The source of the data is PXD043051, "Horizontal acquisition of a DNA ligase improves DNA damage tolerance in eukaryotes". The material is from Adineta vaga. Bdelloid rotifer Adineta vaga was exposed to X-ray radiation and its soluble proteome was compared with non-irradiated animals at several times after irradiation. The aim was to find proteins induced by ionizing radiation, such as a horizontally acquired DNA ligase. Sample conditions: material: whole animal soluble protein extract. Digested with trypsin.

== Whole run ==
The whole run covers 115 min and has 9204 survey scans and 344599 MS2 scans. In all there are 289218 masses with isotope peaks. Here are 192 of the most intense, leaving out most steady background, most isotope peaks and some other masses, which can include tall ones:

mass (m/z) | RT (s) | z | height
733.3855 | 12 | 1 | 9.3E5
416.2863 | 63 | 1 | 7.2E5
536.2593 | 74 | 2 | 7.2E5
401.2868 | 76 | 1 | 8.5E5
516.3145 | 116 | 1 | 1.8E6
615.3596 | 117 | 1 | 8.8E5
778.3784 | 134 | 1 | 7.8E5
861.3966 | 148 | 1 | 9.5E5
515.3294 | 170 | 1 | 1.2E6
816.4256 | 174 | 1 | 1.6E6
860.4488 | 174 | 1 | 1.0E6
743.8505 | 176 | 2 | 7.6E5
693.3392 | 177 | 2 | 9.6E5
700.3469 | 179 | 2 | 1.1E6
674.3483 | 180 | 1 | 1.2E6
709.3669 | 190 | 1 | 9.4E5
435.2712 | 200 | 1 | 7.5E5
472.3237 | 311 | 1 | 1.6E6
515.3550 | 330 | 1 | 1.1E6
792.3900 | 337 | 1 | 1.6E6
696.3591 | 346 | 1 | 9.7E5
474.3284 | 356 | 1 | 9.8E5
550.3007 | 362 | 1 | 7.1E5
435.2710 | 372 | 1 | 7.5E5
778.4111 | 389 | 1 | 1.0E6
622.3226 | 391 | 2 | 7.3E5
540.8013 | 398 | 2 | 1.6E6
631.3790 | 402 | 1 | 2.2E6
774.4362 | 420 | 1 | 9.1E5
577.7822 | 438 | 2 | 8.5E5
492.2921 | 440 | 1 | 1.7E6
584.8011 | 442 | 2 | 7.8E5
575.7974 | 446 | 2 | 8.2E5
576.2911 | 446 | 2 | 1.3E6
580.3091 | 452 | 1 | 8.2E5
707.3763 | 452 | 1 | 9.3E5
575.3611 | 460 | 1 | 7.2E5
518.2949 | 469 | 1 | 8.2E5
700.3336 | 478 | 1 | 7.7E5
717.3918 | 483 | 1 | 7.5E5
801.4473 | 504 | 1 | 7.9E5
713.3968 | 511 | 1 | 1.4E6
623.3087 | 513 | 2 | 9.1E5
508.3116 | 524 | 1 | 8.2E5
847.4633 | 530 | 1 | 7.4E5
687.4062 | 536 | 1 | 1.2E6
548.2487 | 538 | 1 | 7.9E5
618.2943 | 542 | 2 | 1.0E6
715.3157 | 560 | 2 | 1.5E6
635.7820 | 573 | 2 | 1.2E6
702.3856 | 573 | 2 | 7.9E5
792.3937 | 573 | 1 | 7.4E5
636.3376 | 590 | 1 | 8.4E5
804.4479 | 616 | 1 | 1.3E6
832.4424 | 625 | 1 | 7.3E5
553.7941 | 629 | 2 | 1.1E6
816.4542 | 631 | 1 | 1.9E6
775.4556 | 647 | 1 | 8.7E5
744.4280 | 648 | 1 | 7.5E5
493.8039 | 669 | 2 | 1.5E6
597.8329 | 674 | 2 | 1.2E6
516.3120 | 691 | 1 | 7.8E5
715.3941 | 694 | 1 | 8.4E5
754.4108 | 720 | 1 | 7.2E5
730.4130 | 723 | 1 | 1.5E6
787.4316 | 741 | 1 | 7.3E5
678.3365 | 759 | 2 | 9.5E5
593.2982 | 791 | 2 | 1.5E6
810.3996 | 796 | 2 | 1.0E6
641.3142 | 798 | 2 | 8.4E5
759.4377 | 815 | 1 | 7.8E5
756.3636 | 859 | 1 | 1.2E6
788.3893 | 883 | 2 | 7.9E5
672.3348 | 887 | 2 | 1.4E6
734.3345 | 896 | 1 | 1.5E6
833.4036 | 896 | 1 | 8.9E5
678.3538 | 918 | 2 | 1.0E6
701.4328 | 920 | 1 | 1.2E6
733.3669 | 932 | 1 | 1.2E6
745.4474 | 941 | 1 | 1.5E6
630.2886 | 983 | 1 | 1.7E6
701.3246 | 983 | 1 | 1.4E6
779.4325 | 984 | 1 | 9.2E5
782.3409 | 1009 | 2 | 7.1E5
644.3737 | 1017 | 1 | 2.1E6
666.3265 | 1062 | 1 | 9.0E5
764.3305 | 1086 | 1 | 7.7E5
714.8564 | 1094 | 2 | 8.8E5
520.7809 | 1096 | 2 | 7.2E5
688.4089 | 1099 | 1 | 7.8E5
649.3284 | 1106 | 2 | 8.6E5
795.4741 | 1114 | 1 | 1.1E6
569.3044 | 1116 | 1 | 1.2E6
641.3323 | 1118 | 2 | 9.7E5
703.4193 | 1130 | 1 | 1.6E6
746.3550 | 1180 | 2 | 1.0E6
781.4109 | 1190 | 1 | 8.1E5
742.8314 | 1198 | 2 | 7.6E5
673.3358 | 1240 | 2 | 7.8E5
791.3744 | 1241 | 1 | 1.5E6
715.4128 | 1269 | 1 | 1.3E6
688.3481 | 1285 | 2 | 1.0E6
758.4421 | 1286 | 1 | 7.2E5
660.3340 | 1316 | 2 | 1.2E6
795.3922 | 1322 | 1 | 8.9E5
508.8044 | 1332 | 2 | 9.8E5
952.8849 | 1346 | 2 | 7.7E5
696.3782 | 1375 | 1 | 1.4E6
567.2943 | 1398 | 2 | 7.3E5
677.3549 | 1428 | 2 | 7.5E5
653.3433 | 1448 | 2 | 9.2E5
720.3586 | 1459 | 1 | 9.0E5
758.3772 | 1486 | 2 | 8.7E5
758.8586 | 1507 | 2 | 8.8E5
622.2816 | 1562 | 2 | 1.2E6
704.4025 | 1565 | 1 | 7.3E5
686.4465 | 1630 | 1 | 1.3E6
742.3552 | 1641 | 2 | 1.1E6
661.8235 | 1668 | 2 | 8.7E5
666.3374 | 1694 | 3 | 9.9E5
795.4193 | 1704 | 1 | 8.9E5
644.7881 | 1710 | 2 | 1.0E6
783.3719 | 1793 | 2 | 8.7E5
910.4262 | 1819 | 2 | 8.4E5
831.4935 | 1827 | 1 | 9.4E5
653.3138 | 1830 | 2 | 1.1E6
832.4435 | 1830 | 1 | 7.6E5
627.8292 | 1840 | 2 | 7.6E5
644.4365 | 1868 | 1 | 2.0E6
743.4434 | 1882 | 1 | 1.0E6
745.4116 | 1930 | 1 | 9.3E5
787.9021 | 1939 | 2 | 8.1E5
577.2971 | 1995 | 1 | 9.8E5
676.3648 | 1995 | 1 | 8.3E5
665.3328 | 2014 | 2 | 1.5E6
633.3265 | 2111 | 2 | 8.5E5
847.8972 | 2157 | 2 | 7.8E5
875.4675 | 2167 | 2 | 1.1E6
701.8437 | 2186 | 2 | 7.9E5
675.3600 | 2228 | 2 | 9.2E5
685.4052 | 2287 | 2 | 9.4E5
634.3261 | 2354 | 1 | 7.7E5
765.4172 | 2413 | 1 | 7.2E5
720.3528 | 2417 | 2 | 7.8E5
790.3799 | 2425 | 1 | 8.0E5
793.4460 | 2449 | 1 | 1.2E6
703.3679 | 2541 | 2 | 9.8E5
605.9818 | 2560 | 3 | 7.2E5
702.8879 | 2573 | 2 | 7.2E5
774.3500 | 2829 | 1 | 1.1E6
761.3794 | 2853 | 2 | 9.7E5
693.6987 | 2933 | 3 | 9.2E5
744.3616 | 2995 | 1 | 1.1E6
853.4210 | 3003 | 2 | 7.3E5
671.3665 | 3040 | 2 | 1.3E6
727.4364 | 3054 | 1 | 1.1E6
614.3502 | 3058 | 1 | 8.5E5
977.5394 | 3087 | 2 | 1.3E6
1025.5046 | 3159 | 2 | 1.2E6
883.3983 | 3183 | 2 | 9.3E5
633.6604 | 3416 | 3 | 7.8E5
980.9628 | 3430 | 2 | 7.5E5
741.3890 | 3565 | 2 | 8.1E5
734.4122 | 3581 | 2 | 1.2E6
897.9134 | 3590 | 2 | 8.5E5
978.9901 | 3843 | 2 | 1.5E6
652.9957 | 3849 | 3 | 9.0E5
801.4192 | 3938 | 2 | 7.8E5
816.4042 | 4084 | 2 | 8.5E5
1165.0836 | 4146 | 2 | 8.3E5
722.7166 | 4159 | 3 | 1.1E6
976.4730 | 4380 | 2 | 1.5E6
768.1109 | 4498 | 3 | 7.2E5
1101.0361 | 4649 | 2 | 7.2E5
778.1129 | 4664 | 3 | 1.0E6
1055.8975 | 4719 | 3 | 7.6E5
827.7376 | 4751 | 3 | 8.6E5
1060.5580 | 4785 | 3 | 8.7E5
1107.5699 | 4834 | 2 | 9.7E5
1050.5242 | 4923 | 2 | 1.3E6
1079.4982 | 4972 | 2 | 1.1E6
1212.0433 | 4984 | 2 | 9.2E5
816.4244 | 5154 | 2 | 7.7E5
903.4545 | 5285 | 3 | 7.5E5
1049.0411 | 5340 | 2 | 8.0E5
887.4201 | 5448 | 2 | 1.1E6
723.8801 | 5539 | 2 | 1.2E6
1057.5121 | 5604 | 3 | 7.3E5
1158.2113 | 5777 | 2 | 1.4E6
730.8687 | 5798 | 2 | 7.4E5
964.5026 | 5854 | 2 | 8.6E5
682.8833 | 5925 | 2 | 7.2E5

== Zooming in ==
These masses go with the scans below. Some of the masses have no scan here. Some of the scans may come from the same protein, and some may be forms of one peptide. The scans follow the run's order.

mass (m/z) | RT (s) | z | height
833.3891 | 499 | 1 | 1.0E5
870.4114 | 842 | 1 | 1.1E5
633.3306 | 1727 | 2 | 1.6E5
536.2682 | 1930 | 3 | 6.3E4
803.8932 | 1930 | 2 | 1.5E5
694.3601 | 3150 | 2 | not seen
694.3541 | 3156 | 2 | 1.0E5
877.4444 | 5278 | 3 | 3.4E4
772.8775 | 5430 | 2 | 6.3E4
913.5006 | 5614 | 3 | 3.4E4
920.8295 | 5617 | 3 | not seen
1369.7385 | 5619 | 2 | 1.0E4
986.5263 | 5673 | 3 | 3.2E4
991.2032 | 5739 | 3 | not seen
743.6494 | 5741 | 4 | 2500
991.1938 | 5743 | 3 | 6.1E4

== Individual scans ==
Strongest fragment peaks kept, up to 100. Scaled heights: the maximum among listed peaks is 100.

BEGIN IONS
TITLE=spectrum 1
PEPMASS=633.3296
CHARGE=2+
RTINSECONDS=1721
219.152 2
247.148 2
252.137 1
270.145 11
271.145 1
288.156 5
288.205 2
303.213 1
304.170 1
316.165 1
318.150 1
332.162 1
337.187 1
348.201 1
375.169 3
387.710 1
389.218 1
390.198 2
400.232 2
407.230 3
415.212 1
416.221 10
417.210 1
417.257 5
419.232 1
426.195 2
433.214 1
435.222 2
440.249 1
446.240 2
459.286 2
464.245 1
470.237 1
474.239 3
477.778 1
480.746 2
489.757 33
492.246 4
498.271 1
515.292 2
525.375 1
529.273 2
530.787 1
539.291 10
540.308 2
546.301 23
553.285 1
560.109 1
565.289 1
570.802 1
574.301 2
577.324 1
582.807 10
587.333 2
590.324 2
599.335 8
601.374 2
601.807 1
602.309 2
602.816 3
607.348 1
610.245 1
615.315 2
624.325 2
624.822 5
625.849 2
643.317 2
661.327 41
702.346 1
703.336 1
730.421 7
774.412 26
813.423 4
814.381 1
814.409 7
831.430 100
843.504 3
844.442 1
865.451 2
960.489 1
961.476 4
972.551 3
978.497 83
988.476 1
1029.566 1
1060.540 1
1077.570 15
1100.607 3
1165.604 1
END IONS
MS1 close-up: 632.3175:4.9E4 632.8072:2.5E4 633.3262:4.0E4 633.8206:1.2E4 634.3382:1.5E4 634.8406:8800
Putative IDs:
#1 TSVFGLDENKR [confident, 99%]
Explained peaks: 303.213 y2 | 417.257 y3 | 546.301 y4 | 661.327 y5 | 774.412 y6 | 387.710 y6(2+) | 831.430 y7 | 416.221 y7(2+) | 978.497 y8 | 489.757 y8(2+) | 1077.570 y9 | 539.291 y9(2+) | 582.807 y10(2+) | 288.156 b3 | 435.222 b4 | 492.246 b5 | 400.232 y3-NH3 | 529.273 y4-NH3 | 643.317 y5-H2O | 813.423 y7-H2O | 814.409 y7-NH3 | 960.489 y8-H2O | 961.476 y8-NH3 | 480.746 y8-H2O(2+) | 1060.540 y9-NH3 | 270.145 b3-H2O | 417.210 b4-H2O | 474.239 b5-H2O | 702.346 b7-H2O | 407.230 a4 | 624.325 precursor-H2O(2+) | 624.822 precursor-NH3(2+)

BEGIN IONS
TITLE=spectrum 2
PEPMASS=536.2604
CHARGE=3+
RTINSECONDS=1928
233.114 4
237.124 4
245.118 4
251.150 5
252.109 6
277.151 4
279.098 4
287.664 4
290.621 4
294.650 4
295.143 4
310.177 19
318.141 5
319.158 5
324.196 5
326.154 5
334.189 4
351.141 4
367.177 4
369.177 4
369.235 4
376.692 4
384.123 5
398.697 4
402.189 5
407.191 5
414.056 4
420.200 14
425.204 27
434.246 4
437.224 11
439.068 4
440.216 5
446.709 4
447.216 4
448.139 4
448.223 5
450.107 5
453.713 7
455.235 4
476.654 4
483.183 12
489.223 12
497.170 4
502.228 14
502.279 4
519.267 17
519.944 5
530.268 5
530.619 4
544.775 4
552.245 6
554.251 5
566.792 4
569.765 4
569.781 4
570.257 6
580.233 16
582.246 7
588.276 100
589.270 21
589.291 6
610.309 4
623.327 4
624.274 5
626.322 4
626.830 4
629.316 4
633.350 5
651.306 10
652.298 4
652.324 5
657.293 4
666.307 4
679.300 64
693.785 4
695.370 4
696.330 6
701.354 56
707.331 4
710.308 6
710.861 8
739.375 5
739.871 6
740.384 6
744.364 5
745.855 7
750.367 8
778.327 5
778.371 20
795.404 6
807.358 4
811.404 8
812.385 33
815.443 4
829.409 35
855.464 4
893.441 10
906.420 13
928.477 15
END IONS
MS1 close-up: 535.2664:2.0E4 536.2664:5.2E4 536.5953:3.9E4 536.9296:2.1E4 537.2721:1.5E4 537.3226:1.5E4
Putative IDs:
#1 VPHNAC(cam)VQIYDYK [confident, 99%]
Explained peaks: 310.177 y2 | 425.204 y3 | 588.276 y4 | 701.354 y5 | 829.409 y6 | 928.477 y7 | 334.189 b3 | 448.223 b4 | 519.267 b5 | 679.300 b6 | 778.371 b7 | 906.420 b8 | 453.713 b8(2+) | 407.191 y3-H2O | 570.257 y4-H2O | 811.404 y6-H2O | 812.385 y6-NH3 | 745.855 y12-NH3(2+) | 651.306 a6 | 750.367 a7 | 252.109 int. HN | 279.098 int. YD | 420.200 int. PHNA | 580.233 int. PHNAC(cam)

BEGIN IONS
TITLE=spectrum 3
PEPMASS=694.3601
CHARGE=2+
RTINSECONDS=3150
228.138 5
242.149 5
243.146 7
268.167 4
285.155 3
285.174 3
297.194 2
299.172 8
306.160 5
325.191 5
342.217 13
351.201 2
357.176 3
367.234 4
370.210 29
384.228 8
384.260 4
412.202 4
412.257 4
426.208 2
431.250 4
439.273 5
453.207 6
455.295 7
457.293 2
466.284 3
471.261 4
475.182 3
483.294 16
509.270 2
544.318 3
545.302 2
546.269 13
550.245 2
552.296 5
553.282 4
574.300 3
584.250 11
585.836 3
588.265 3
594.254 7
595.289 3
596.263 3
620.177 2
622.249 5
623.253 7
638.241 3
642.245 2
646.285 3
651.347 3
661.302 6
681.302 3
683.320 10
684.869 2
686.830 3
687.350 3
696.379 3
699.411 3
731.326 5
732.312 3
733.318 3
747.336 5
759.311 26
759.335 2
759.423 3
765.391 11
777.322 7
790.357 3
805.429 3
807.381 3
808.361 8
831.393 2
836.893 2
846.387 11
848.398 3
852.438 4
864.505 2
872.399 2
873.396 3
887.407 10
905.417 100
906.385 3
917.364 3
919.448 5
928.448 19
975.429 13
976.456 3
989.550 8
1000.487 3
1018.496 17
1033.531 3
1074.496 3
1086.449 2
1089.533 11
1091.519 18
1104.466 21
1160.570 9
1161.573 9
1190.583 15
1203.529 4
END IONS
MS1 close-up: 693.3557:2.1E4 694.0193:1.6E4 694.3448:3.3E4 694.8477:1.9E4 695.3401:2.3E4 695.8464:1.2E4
Putative IDs:
#1 GAVAAIPFDDFHK [confident, 99%]
Explained peaks: 546.269 y4 | 661.302 y5 | 808.361 y6 | 905.417 y7 | 453.207 y7(2+) | 1018.496 y8 | 1089.533 y9 | 1160.570 y10 | 228.138 b3 | 299.172 b4 | 370.210 b5 | 483.294 b6 | 790.357 y6-H2O | 887.407 y7-H2O | 1000.487 y8-H2O | 342.217 a5 | 242.149 int. AVA | 475.182 int. PFDD | 622.249 int. PFDDF | 759.311 int. PFDDFH | 1161.573 y10 M+1
Probably mixed in: NAVEEYVYDMR/2 at m/z 694.81, with 285.155 b3 | 306.160 y2 | 584.250 y4 | 683.320 y5 | 846.387 y6 | 975.429 y7 | 1104.466 y8

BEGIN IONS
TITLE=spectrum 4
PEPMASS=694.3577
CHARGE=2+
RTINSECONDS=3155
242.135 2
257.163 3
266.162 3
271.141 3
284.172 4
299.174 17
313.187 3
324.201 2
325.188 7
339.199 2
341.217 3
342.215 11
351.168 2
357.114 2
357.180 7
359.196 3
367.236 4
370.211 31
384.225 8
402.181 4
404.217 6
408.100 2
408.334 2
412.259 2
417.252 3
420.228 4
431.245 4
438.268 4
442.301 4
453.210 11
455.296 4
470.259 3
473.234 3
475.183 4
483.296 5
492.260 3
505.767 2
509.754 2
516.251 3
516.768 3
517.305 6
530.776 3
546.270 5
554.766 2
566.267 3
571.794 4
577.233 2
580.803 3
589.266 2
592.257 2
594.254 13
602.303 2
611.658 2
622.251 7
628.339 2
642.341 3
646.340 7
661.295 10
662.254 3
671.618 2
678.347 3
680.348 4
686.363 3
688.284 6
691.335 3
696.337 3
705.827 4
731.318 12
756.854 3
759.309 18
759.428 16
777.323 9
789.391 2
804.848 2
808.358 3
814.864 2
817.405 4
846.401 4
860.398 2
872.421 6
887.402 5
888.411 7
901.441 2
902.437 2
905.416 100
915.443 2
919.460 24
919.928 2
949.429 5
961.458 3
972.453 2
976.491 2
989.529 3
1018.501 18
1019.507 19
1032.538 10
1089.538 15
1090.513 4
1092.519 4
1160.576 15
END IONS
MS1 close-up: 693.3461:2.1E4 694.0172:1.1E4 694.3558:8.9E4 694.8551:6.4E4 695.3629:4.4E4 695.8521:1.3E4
The same precursor as scan 3 and at about the same time. The peaks in common include that scan's y4, y5, y6, y7, y7(2+), y8, y9 and y10.
Putative IDs:
#1 GAVAAIPFDDFHK [confident, 99%]
Explained peaks: 284.172 y2 | 431.245 y3 | 546.270 y4 | 661.295 y5 | 808.358 y6 | 905.416 y7 | 453.210 y7(2+) | 1018.501 y8 | 509.754 y8(2+) | 1089.538 y9 | 1160.576 y10 | 299.174 b4 | 370.211 b5 | 483.296 b6 | 266.162 y2-H2O | 887.402 y7-H2O | 571.794 y10-H2O(2+) | 342.215 a5 | 455.296 a6 | 313.187 int. AVAA | 475.183 int. PFDD | 622.251 int. PFDDF | 759.309 int. PFDDFH | 1019.507 y8 M+1

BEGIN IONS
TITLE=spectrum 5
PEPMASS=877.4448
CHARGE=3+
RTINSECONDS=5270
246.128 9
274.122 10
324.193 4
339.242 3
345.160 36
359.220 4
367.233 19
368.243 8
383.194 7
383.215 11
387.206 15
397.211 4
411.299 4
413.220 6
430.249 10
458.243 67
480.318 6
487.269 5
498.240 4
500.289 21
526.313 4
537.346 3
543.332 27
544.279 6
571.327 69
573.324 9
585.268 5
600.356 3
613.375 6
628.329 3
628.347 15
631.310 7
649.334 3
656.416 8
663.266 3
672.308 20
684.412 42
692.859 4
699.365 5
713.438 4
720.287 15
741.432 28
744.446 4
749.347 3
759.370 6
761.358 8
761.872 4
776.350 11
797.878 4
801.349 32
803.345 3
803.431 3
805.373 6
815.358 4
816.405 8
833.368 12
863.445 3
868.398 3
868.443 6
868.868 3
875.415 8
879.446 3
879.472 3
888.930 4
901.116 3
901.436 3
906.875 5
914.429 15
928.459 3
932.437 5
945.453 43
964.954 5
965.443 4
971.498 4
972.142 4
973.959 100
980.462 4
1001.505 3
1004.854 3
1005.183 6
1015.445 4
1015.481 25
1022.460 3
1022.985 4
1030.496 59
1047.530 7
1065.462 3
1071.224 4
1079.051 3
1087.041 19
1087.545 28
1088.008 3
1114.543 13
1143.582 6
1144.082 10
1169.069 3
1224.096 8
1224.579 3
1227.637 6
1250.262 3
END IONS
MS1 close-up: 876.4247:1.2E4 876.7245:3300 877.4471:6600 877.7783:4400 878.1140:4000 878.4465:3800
Putative IDs:
#1 AIC(cam)LLLGPEFSSDIVTIESSDHAR [confident, 99%]
Explained peaks: 383.215 y3 | 498.240 y4 | 585.268 y5 | 672.308 y6 | 801.349 y7 | 914.429 y8 | 1015.481 y9 | 1114.543 y10 | 1227.637 y11 | 945.453 y17(2+) | 973.959 y18(2+) | 1030.496 y19(2+) | 1087.041 y20(2+) | 1143.582 y21(2+) | 345.160 b3 | 458.243 b4 | 571.327 b5 | 684.412 b6 | 741.432 b7 | 964.954 y18-H2O(2+) | 965.443 y18-NH3(2+) | 430.249 a4 | 543.332 a5 | 656.416 a6 | 713.438 a7 | 246.128 int. IC(cam)-CO | 274.122 int. IC(cam) | 387.206 int. IC(cam)L | 397.211 int. LGPE | 500.289 int. IC(cam)LL | 663.266 int. PEFSSD | 1087.545 y20(2+) M+1 | 1144.082 y21(2+) M+1

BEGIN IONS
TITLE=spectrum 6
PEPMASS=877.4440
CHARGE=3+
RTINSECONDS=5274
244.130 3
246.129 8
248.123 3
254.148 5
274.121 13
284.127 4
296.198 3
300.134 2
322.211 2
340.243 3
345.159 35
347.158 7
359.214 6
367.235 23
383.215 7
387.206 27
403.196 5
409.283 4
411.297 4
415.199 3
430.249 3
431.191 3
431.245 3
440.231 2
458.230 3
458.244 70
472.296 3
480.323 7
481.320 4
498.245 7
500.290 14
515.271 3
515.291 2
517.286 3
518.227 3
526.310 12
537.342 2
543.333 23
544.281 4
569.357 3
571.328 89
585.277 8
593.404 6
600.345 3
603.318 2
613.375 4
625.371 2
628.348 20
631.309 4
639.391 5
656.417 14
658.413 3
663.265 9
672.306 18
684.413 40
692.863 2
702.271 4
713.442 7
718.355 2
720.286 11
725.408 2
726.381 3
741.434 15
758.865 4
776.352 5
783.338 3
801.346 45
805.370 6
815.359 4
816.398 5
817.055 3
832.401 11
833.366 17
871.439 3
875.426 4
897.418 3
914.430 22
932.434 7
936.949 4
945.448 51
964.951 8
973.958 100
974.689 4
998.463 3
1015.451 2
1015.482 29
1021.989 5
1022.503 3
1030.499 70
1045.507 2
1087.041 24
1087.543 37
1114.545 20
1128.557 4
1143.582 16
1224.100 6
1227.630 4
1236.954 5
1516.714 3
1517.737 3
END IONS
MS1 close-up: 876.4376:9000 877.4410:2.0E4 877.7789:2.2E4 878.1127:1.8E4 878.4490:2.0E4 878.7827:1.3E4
The same precursor as scan 5 and at about the same time. Shared peaks include that scan's y9, y10, y11, y17(2+), y18(2+), y19(2+), y20(2+) and y21(2+).
Putative IDs:
#1 AIC(cam)LLLGPEFSSDIVTIESSDHAR [confident, 99%]
Explained peaks: 383.215 y3 | 498.245 y4 | 585.277 y5 | 672.306 y6 | 801.346 y7 | 914.430 y8 | 1015.482 y9 | 1114.545 y10 | 1227.630 y11 | 1516.714 y14 | 758.865 y14(2+) | 832.401 y15(2+) | 945.448 y17(2+) | 973.958 y18(2+) | 1030.499 y19(2+) | 1087.041 y20(2+) | 1143.582 y21(2+) | 345.159 b3 | 458.244 b4 | 571.328 b5 | 684.413 b6 | 741.434 b7 | 783.338 y7-H2O | 998.463 y9-NH3 | 964.951 y18-H2O(2+) | 1021.989 y19-NH3(2+) | 440.231 b4-H2O | 430.249 a4 | 543.333 a5 | 656.417 a6 | 713.442 a7 | 871.439 precursor-H2O(3+) | 246.129 int. IC(cam)-CO | 274.121 int. IC(cam) | 284.127 int. GPE | 387.206 int. IC(cam)L | 431.191 int. GPEF | 500.290 int. IC(cam)LL | 663.265 int. PEFSSD | 1087.543 y20(2+) M+1

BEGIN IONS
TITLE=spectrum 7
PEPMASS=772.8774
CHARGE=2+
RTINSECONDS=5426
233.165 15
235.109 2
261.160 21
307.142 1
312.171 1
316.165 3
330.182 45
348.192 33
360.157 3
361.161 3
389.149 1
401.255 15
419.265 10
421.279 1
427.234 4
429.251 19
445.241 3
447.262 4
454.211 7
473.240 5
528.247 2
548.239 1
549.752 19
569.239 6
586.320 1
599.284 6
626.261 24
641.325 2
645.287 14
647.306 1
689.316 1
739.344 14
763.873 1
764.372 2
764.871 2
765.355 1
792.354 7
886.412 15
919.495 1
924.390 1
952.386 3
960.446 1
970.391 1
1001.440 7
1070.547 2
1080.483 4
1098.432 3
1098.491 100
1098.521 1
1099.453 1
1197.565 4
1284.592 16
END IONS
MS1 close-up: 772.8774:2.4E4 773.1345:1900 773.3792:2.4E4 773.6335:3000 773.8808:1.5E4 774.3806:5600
Putative IDs:
#1 LFSVPDFIGDFC(cam)K [confident, 99%]
Explained peaks: 307.142 y2 | 454.211 y3 | 569.239 y4 | 626.261 y5 | 739.344 y6 | 886.412 y7 | 1001.440 y8 | 1098.491 y9 | 549.752 y9(2+) | 1197.565 y10 | 599.284 y10(2+) | 1284.592 y11 | 261.160 b2 | 348.192 b3 | 447.262 b4 | 919.495 b8 | 1080.483 y9-H2O | 330.182 b3-H2O | 429.251 b4-H2O | 641.325 b6-H2O | 233.165 a2 | 419.265 a4 | 763.873 precursor-H2O(2+) | 235.109 int. FS | 360.157 int. PDF | 473.240 int. PDFI | 645.287 int. PDFIGD | 764.372 precursor-H2O(2+) M+1 | 764.871 precursor-H2O(2+) M+2

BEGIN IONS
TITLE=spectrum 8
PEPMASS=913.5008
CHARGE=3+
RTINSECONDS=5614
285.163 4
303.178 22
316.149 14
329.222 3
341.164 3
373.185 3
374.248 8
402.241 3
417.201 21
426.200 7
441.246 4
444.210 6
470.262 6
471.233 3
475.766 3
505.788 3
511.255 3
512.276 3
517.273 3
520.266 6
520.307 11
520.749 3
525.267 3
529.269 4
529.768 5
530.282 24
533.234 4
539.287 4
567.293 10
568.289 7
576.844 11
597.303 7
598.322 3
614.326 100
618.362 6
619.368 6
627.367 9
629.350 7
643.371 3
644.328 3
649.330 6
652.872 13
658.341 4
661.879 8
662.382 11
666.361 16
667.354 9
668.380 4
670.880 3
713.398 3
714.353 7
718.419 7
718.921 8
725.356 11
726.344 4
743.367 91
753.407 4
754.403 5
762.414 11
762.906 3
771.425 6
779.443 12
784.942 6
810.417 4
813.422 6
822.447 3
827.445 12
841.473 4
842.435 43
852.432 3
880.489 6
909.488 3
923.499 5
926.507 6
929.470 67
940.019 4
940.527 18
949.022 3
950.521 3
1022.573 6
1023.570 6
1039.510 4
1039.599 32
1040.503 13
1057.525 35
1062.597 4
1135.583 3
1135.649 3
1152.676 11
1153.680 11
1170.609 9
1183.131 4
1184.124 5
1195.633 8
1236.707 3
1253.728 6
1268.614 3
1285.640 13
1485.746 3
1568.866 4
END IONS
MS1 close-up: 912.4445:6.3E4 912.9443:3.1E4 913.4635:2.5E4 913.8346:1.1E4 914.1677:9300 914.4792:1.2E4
Putative IDs:
#1 LLFPQNNLVLTSIDIQSVEPVDQR [confident, 99%]
Explained peaks: 303.178 y2 | 517.273 y4 | 614.326 y5 | 743.367 y6 | 842.435 y7 | 929.470 y8 | 1057.525 y9 | 529.269 y9(2+) | 1170.609 y10 | 1285.640 y11 | 1485.746 y13 | 1183.131 y21(2+) | 374.248 b3 | 713.398 b6 | 827.445 b7 | 940.527 b8 | 1039.599 b9 | 1152.676 b10 | 1253.728 b11 | 1568.866 b14 | 597.303 y5-NH3 | 725.356 y6-H2O | 726.344 y6-NH3 | 1039.510 y9-H2O | 1040.503 y9-NH3 | 520.266 y9-H2O(2+) | 520.749 y9-NH3(2+) | 1268.614 y11-NH3 | 810.417 b7-NH3 | 923.499 b8-NH3 | 1022.573 b9-NH3 | 1135.649 b10-NH3 | 1236.707 b11-NH3 | 316.149 int. SID | 373.185 int. FPQ | 417.201 int. TSID | 441.246 int. NNLV | 444.210 int. DIQS | 470.262 int. IDIQ | 567.293 int. PQNNL | 666.361 int. PQNNLV | 529.768 y9(2+) M+1 | 1023.570 b9-NH3 M+1 | 1153.680 b10 M+1

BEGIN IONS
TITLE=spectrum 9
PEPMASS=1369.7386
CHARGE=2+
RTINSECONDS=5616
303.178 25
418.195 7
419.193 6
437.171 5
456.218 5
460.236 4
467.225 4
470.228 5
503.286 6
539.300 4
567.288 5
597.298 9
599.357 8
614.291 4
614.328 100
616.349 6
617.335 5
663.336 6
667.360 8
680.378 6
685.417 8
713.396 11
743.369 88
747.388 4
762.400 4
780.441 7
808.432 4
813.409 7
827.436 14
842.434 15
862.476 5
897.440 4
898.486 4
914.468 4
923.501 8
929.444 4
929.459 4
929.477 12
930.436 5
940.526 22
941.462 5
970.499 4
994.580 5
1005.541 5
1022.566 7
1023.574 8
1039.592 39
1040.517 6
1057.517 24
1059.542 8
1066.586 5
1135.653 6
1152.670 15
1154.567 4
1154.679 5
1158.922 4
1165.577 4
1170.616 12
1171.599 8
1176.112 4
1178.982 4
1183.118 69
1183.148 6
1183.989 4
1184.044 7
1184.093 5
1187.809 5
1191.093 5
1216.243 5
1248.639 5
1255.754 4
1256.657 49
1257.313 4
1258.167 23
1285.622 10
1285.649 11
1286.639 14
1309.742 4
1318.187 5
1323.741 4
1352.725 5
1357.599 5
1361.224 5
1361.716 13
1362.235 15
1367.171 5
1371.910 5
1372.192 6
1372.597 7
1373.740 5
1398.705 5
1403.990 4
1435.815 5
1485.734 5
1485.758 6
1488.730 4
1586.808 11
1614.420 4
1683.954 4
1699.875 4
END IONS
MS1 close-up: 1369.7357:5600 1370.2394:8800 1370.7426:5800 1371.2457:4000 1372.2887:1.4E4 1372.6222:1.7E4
Same neutral mass as scan 8, at another charge and at about the same time. The peaks in common include that scan's y6, y7, y8, y9, y10, y11, y13 and y21(2+).
Putative IDs:
#1 LLFPQNNLVLTSIDIQSVEPVDQR [confident, 99%]
Explained peaks: 303.178 y2 | 614.328 y5 | 743.369 y6 | 842.434 y7 | 929.477 y8 | 1057.517 y9 | 1170.616 y10 | 1285.649 y11 | 1398.705 y12 | 1485.758 y13 | 1586.808 y14 | 1699.875 y15 | 1183.118 y21(2+) | 1256.657 y22(2+) | 599.357 b5 | 713.396 b6 | 827.436 b7 | 940.526 b8 | 1039.592 b9 | 1152.670 b10 | 597.298 y5-NH3 | 1040.517 y9-NH3 | 923.501 b8-NH3 | 1022.566 b9-NH3 | 1135.653 b10-NH3 | 1323.741 b12-NH3 | 1435.815 b13-H2O | 1361.224 precursor-NH3(2+) | 567.288 int. PQNNL | 1023.574 b9-NH3 M+1 | 1361.716 precursor-NH3(2+) M+1

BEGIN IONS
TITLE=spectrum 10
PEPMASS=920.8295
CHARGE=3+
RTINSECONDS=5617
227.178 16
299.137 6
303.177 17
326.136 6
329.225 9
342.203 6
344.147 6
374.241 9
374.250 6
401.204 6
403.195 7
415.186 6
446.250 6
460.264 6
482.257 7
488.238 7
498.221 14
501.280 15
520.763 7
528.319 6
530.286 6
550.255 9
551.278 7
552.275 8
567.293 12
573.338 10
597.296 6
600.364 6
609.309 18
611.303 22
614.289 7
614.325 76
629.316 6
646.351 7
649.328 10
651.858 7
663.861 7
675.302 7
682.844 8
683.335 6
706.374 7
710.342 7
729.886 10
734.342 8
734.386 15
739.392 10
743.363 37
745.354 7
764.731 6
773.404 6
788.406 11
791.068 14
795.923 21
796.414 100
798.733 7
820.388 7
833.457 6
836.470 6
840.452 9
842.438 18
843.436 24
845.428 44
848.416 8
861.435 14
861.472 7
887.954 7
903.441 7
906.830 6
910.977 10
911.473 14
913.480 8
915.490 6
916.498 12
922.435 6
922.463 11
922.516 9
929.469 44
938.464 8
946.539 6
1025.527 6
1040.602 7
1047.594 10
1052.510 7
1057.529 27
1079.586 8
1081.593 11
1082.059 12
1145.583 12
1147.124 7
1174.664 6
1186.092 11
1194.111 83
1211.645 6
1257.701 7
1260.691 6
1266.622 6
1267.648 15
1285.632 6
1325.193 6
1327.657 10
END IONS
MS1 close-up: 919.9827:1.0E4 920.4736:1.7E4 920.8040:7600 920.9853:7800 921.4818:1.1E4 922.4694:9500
Putative IDs: no peptide assigned

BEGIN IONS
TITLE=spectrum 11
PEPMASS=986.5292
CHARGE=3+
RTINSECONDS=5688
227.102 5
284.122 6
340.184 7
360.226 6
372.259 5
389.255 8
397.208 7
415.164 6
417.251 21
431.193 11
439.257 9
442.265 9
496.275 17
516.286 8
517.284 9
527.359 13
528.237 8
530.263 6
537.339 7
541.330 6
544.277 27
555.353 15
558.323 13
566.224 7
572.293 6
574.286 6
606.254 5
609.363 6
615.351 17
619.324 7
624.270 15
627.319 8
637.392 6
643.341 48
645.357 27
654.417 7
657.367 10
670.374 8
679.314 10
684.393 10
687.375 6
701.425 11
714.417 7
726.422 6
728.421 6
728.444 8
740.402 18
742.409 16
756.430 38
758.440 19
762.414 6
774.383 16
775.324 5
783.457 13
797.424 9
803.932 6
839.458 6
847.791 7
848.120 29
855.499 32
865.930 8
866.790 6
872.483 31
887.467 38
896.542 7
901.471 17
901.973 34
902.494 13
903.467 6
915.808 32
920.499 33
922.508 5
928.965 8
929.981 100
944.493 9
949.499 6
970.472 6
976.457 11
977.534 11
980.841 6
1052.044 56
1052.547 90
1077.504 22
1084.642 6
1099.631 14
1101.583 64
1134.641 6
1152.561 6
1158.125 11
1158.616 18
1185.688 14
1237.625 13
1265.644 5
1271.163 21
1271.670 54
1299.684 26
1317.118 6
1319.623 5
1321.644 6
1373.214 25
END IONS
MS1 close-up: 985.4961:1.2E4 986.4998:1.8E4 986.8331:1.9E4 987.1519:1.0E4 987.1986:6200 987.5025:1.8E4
Putative IDs:
#1 IVFGPELVMLGPDEQFTVLNLSGEKPK [confident, 99%]
Explained peaks: 372.259 y3 | 558.323 y5 | 645.357 y6 | 758.440 y7 | 872.483 y8 | 1084.642 y10 | 1185.688 y11 | 901.471 y16(2+) | 929.981 y17(2+) | 1052.044 y19(2+) | 1101.583 y20(2+) | 1158.125 y21(2+) | 1271.163 y23(2+) | 1299.684 y24(2+) | 866.790 y24(3+) | 1373.214 y25(2+) | 915.808 y25(3+) | 360.226 b3 | 417.251 b4 | 643.341 b6 | 756.430 b7 | 855.499 b8 | 1099.631 b10 | 977.534 y18-H2O(2+) | 389.255 a4 | 615.351 a6 | 980.841 precursor-NH3(3+) | 284.122 int. GPE | 340.184 int. PEL | 397.208 int. GPEL | 431.193 int. FGPE | 439.257 int. PELV | 901.973 y16(2+) M+1 | 1052.547 y19(2+) M+1 | 1271.670 y23(2+) M+1

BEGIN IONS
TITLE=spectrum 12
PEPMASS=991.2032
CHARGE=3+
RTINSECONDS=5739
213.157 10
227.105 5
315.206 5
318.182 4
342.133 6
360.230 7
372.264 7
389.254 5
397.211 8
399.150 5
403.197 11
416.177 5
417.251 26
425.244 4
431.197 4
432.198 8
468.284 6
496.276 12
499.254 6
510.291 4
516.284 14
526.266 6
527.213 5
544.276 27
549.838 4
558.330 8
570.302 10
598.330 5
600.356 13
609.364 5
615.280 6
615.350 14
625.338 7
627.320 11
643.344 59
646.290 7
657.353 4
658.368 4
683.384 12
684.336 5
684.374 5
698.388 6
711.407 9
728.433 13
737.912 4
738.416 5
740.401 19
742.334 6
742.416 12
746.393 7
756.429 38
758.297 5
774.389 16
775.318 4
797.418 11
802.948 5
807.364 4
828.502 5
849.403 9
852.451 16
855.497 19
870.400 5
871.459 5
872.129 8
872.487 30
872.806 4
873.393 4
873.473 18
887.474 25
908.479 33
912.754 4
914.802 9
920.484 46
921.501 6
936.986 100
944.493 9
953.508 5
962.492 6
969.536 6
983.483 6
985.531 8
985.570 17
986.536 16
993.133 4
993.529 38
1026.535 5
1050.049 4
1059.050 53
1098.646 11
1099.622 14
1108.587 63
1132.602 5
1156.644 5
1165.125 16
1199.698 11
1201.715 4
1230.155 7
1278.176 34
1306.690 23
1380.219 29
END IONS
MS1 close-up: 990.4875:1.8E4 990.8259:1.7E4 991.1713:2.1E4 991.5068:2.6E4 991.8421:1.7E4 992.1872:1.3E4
Putative IDs: not identified

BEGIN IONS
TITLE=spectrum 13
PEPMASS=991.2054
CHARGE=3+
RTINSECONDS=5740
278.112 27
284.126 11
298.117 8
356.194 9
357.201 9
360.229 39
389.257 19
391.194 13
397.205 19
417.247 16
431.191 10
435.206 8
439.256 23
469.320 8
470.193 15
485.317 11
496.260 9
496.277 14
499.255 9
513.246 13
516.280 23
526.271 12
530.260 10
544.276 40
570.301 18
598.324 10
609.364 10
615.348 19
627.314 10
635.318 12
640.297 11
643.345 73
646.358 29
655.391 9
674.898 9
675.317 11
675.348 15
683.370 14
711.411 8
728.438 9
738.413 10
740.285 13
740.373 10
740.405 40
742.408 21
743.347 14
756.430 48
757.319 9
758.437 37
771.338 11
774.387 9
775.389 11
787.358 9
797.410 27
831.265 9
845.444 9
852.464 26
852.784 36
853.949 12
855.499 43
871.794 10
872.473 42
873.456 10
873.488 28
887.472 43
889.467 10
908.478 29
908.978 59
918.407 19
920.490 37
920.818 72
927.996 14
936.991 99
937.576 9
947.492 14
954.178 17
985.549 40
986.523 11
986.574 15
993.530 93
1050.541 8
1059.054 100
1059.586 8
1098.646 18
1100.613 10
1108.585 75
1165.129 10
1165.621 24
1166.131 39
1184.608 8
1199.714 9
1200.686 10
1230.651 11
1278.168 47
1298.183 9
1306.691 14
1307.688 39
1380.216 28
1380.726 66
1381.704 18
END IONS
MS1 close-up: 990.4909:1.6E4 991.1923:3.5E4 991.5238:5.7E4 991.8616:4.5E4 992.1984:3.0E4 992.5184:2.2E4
Putative IDs: not identified

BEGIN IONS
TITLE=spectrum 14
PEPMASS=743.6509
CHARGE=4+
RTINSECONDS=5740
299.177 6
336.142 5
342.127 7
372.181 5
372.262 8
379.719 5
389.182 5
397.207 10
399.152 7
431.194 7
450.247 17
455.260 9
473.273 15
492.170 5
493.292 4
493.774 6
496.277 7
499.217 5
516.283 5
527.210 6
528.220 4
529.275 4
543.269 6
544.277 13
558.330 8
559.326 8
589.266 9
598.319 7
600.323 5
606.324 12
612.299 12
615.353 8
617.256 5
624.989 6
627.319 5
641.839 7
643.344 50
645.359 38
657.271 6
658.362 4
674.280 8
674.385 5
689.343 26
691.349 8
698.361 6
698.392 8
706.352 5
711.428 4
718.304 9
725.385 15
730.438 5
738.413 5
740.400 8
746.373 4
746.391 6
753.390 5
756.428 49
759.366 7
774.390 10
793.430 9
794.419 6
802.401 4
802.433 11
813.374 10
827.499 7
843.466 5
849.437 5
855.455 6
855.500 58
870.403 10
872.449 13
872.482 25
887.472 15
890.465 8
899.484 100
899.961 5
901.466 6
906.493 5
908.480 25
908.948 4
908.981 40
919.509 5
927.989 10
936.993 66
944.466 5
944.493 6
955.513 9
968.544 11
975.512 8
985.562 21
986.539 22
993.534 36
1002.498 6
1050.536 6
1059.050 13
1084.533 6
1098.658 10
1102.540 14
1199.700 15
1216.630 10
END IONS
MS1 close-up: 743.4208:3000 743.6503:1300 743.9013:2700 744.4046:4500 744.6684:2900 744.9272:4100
Putative IDs: no peptide assigned

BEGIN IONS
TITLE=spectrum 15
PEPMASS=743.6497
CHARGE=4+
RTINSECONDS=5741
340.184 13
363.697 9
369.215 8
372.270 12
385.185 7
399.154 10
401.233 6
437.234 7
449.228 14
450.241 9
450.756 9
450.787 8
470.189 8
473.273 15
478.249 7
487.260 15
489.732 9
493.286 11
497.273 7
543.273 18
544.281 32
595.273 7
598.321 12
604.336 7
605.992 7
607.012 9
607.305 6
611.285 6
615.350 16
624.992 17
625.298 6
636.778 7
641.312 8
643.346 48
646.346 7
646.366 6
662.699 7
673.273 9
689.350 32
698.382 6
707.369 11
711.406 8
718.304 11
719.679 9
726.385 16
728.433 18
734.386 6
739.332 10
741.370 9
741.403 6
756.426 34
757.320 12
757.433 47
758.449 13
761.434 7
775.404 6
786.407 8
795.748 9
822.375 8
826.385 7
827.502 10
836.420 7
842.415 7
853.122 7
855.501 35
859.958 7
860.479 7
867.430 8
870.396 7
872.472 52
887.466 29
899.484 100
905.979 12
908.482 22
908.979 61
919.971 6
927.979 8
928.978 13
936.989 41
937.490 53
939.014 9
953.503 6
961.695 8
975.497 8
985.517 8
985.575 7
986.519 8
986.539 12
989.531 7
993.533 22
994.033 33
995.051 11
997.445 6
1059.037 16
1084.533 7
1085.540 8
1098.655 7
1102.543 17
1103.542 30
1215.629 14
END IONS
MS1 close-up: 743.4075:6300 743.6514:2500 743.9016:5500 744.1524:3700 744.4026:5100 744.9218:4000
Putative IDs: unassigned

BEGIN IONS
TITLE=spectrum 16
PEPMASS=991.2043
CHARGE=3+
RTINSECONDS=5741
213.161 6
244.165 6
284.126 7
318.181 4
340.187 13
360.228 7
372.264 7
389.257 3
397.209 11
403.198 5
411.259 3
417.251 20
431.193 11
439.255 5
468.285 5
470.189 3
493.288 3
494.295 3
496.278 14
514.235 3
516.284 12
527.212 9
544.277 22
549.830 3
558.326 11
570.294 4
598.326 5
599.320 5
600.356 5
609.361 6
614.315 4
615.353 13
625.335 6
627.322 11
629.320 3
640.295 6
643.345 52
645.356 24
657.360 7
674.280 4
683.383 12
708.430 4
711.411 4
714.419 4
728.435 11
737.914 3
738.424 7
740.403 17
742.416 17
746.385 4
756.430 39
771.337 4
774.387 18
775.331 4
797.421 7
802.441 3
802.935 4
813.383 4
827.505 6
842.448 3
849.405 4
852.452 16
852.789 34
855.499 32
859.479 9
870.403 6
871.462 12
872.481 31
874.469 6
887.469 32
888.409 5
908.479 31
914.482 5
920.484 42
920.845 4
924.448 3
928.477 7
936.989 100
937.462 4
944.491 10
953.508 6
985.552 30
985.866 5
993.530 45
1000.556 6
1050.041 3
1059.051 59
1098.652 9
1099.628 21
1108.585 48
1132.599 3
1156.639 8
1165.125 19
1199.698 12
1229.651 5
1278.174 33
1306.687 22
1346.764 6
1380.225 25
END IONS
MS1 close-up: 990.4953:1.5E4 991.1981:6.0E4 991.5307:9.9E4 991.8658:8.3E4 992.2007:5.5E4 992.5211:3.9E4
Putative IDs: unknown

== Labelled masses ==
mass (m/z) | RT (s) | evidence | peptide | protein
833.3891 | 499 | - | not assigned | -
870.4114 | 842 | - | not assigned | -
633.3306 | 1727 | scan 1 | TSVFGLDENKR | Major vault protein (A0A815NKE6)
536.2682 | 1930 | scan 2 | VPHNAC(cam)VQIYDYK | Major vault protein (A0A815NKE6)
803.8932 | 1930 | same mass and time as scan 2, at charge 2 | VPHNAC(cam)VQIYDYK | Major vault protein (A0A815NKE6)
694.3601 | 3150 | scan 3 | GAVAAIPFDDFHK | Major vault protein (A0A815NKE6)
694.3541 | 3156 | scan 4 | GAVAAIPFDDFHK | Major vault protein (A0A815NKE6)
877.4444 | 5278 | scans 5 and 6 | AIC(cam)LLLGPEFSSDIVTIESSDHAR | Major vault protein (A0A815NKE6)
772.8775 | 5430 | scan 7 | LFSVPDFIGDFC(cam)K | Major vault protein (A0A815NKE6)
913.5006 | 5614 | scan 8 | LLFPQNNLVLTSIDIQSVEPVDQR | Major vault protein (A0A815NKE6)
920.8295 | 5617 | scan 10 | not assigned | -
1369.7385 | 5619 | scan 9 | LLFPQNNLVLTSIDIQSVEPVDQR | Major vault protein (A0A815NKE6)
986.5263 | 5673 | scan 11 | IVFGPELVMLGPDEQFTVLNLSGEKPK | Major vault protein (A0A815NKE6)
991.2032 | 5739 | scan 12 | not assigned | -
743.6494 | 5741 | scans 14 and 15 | not assigned | -
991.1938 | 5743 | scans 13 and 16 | not assigned | -

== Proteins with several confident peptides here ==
- Scans 1, 2, 3, 4, 5, 6, 7, 8, 9 and 11: 7 peptides of Major vault protein (EDS130_LOCUS38764, A0A815NKE6, Adineta ricciae). These scans cover residues 456-468, 474-500, 507-530, 555-567, 575-587, 595-605 and 610-633 of its 840 residues.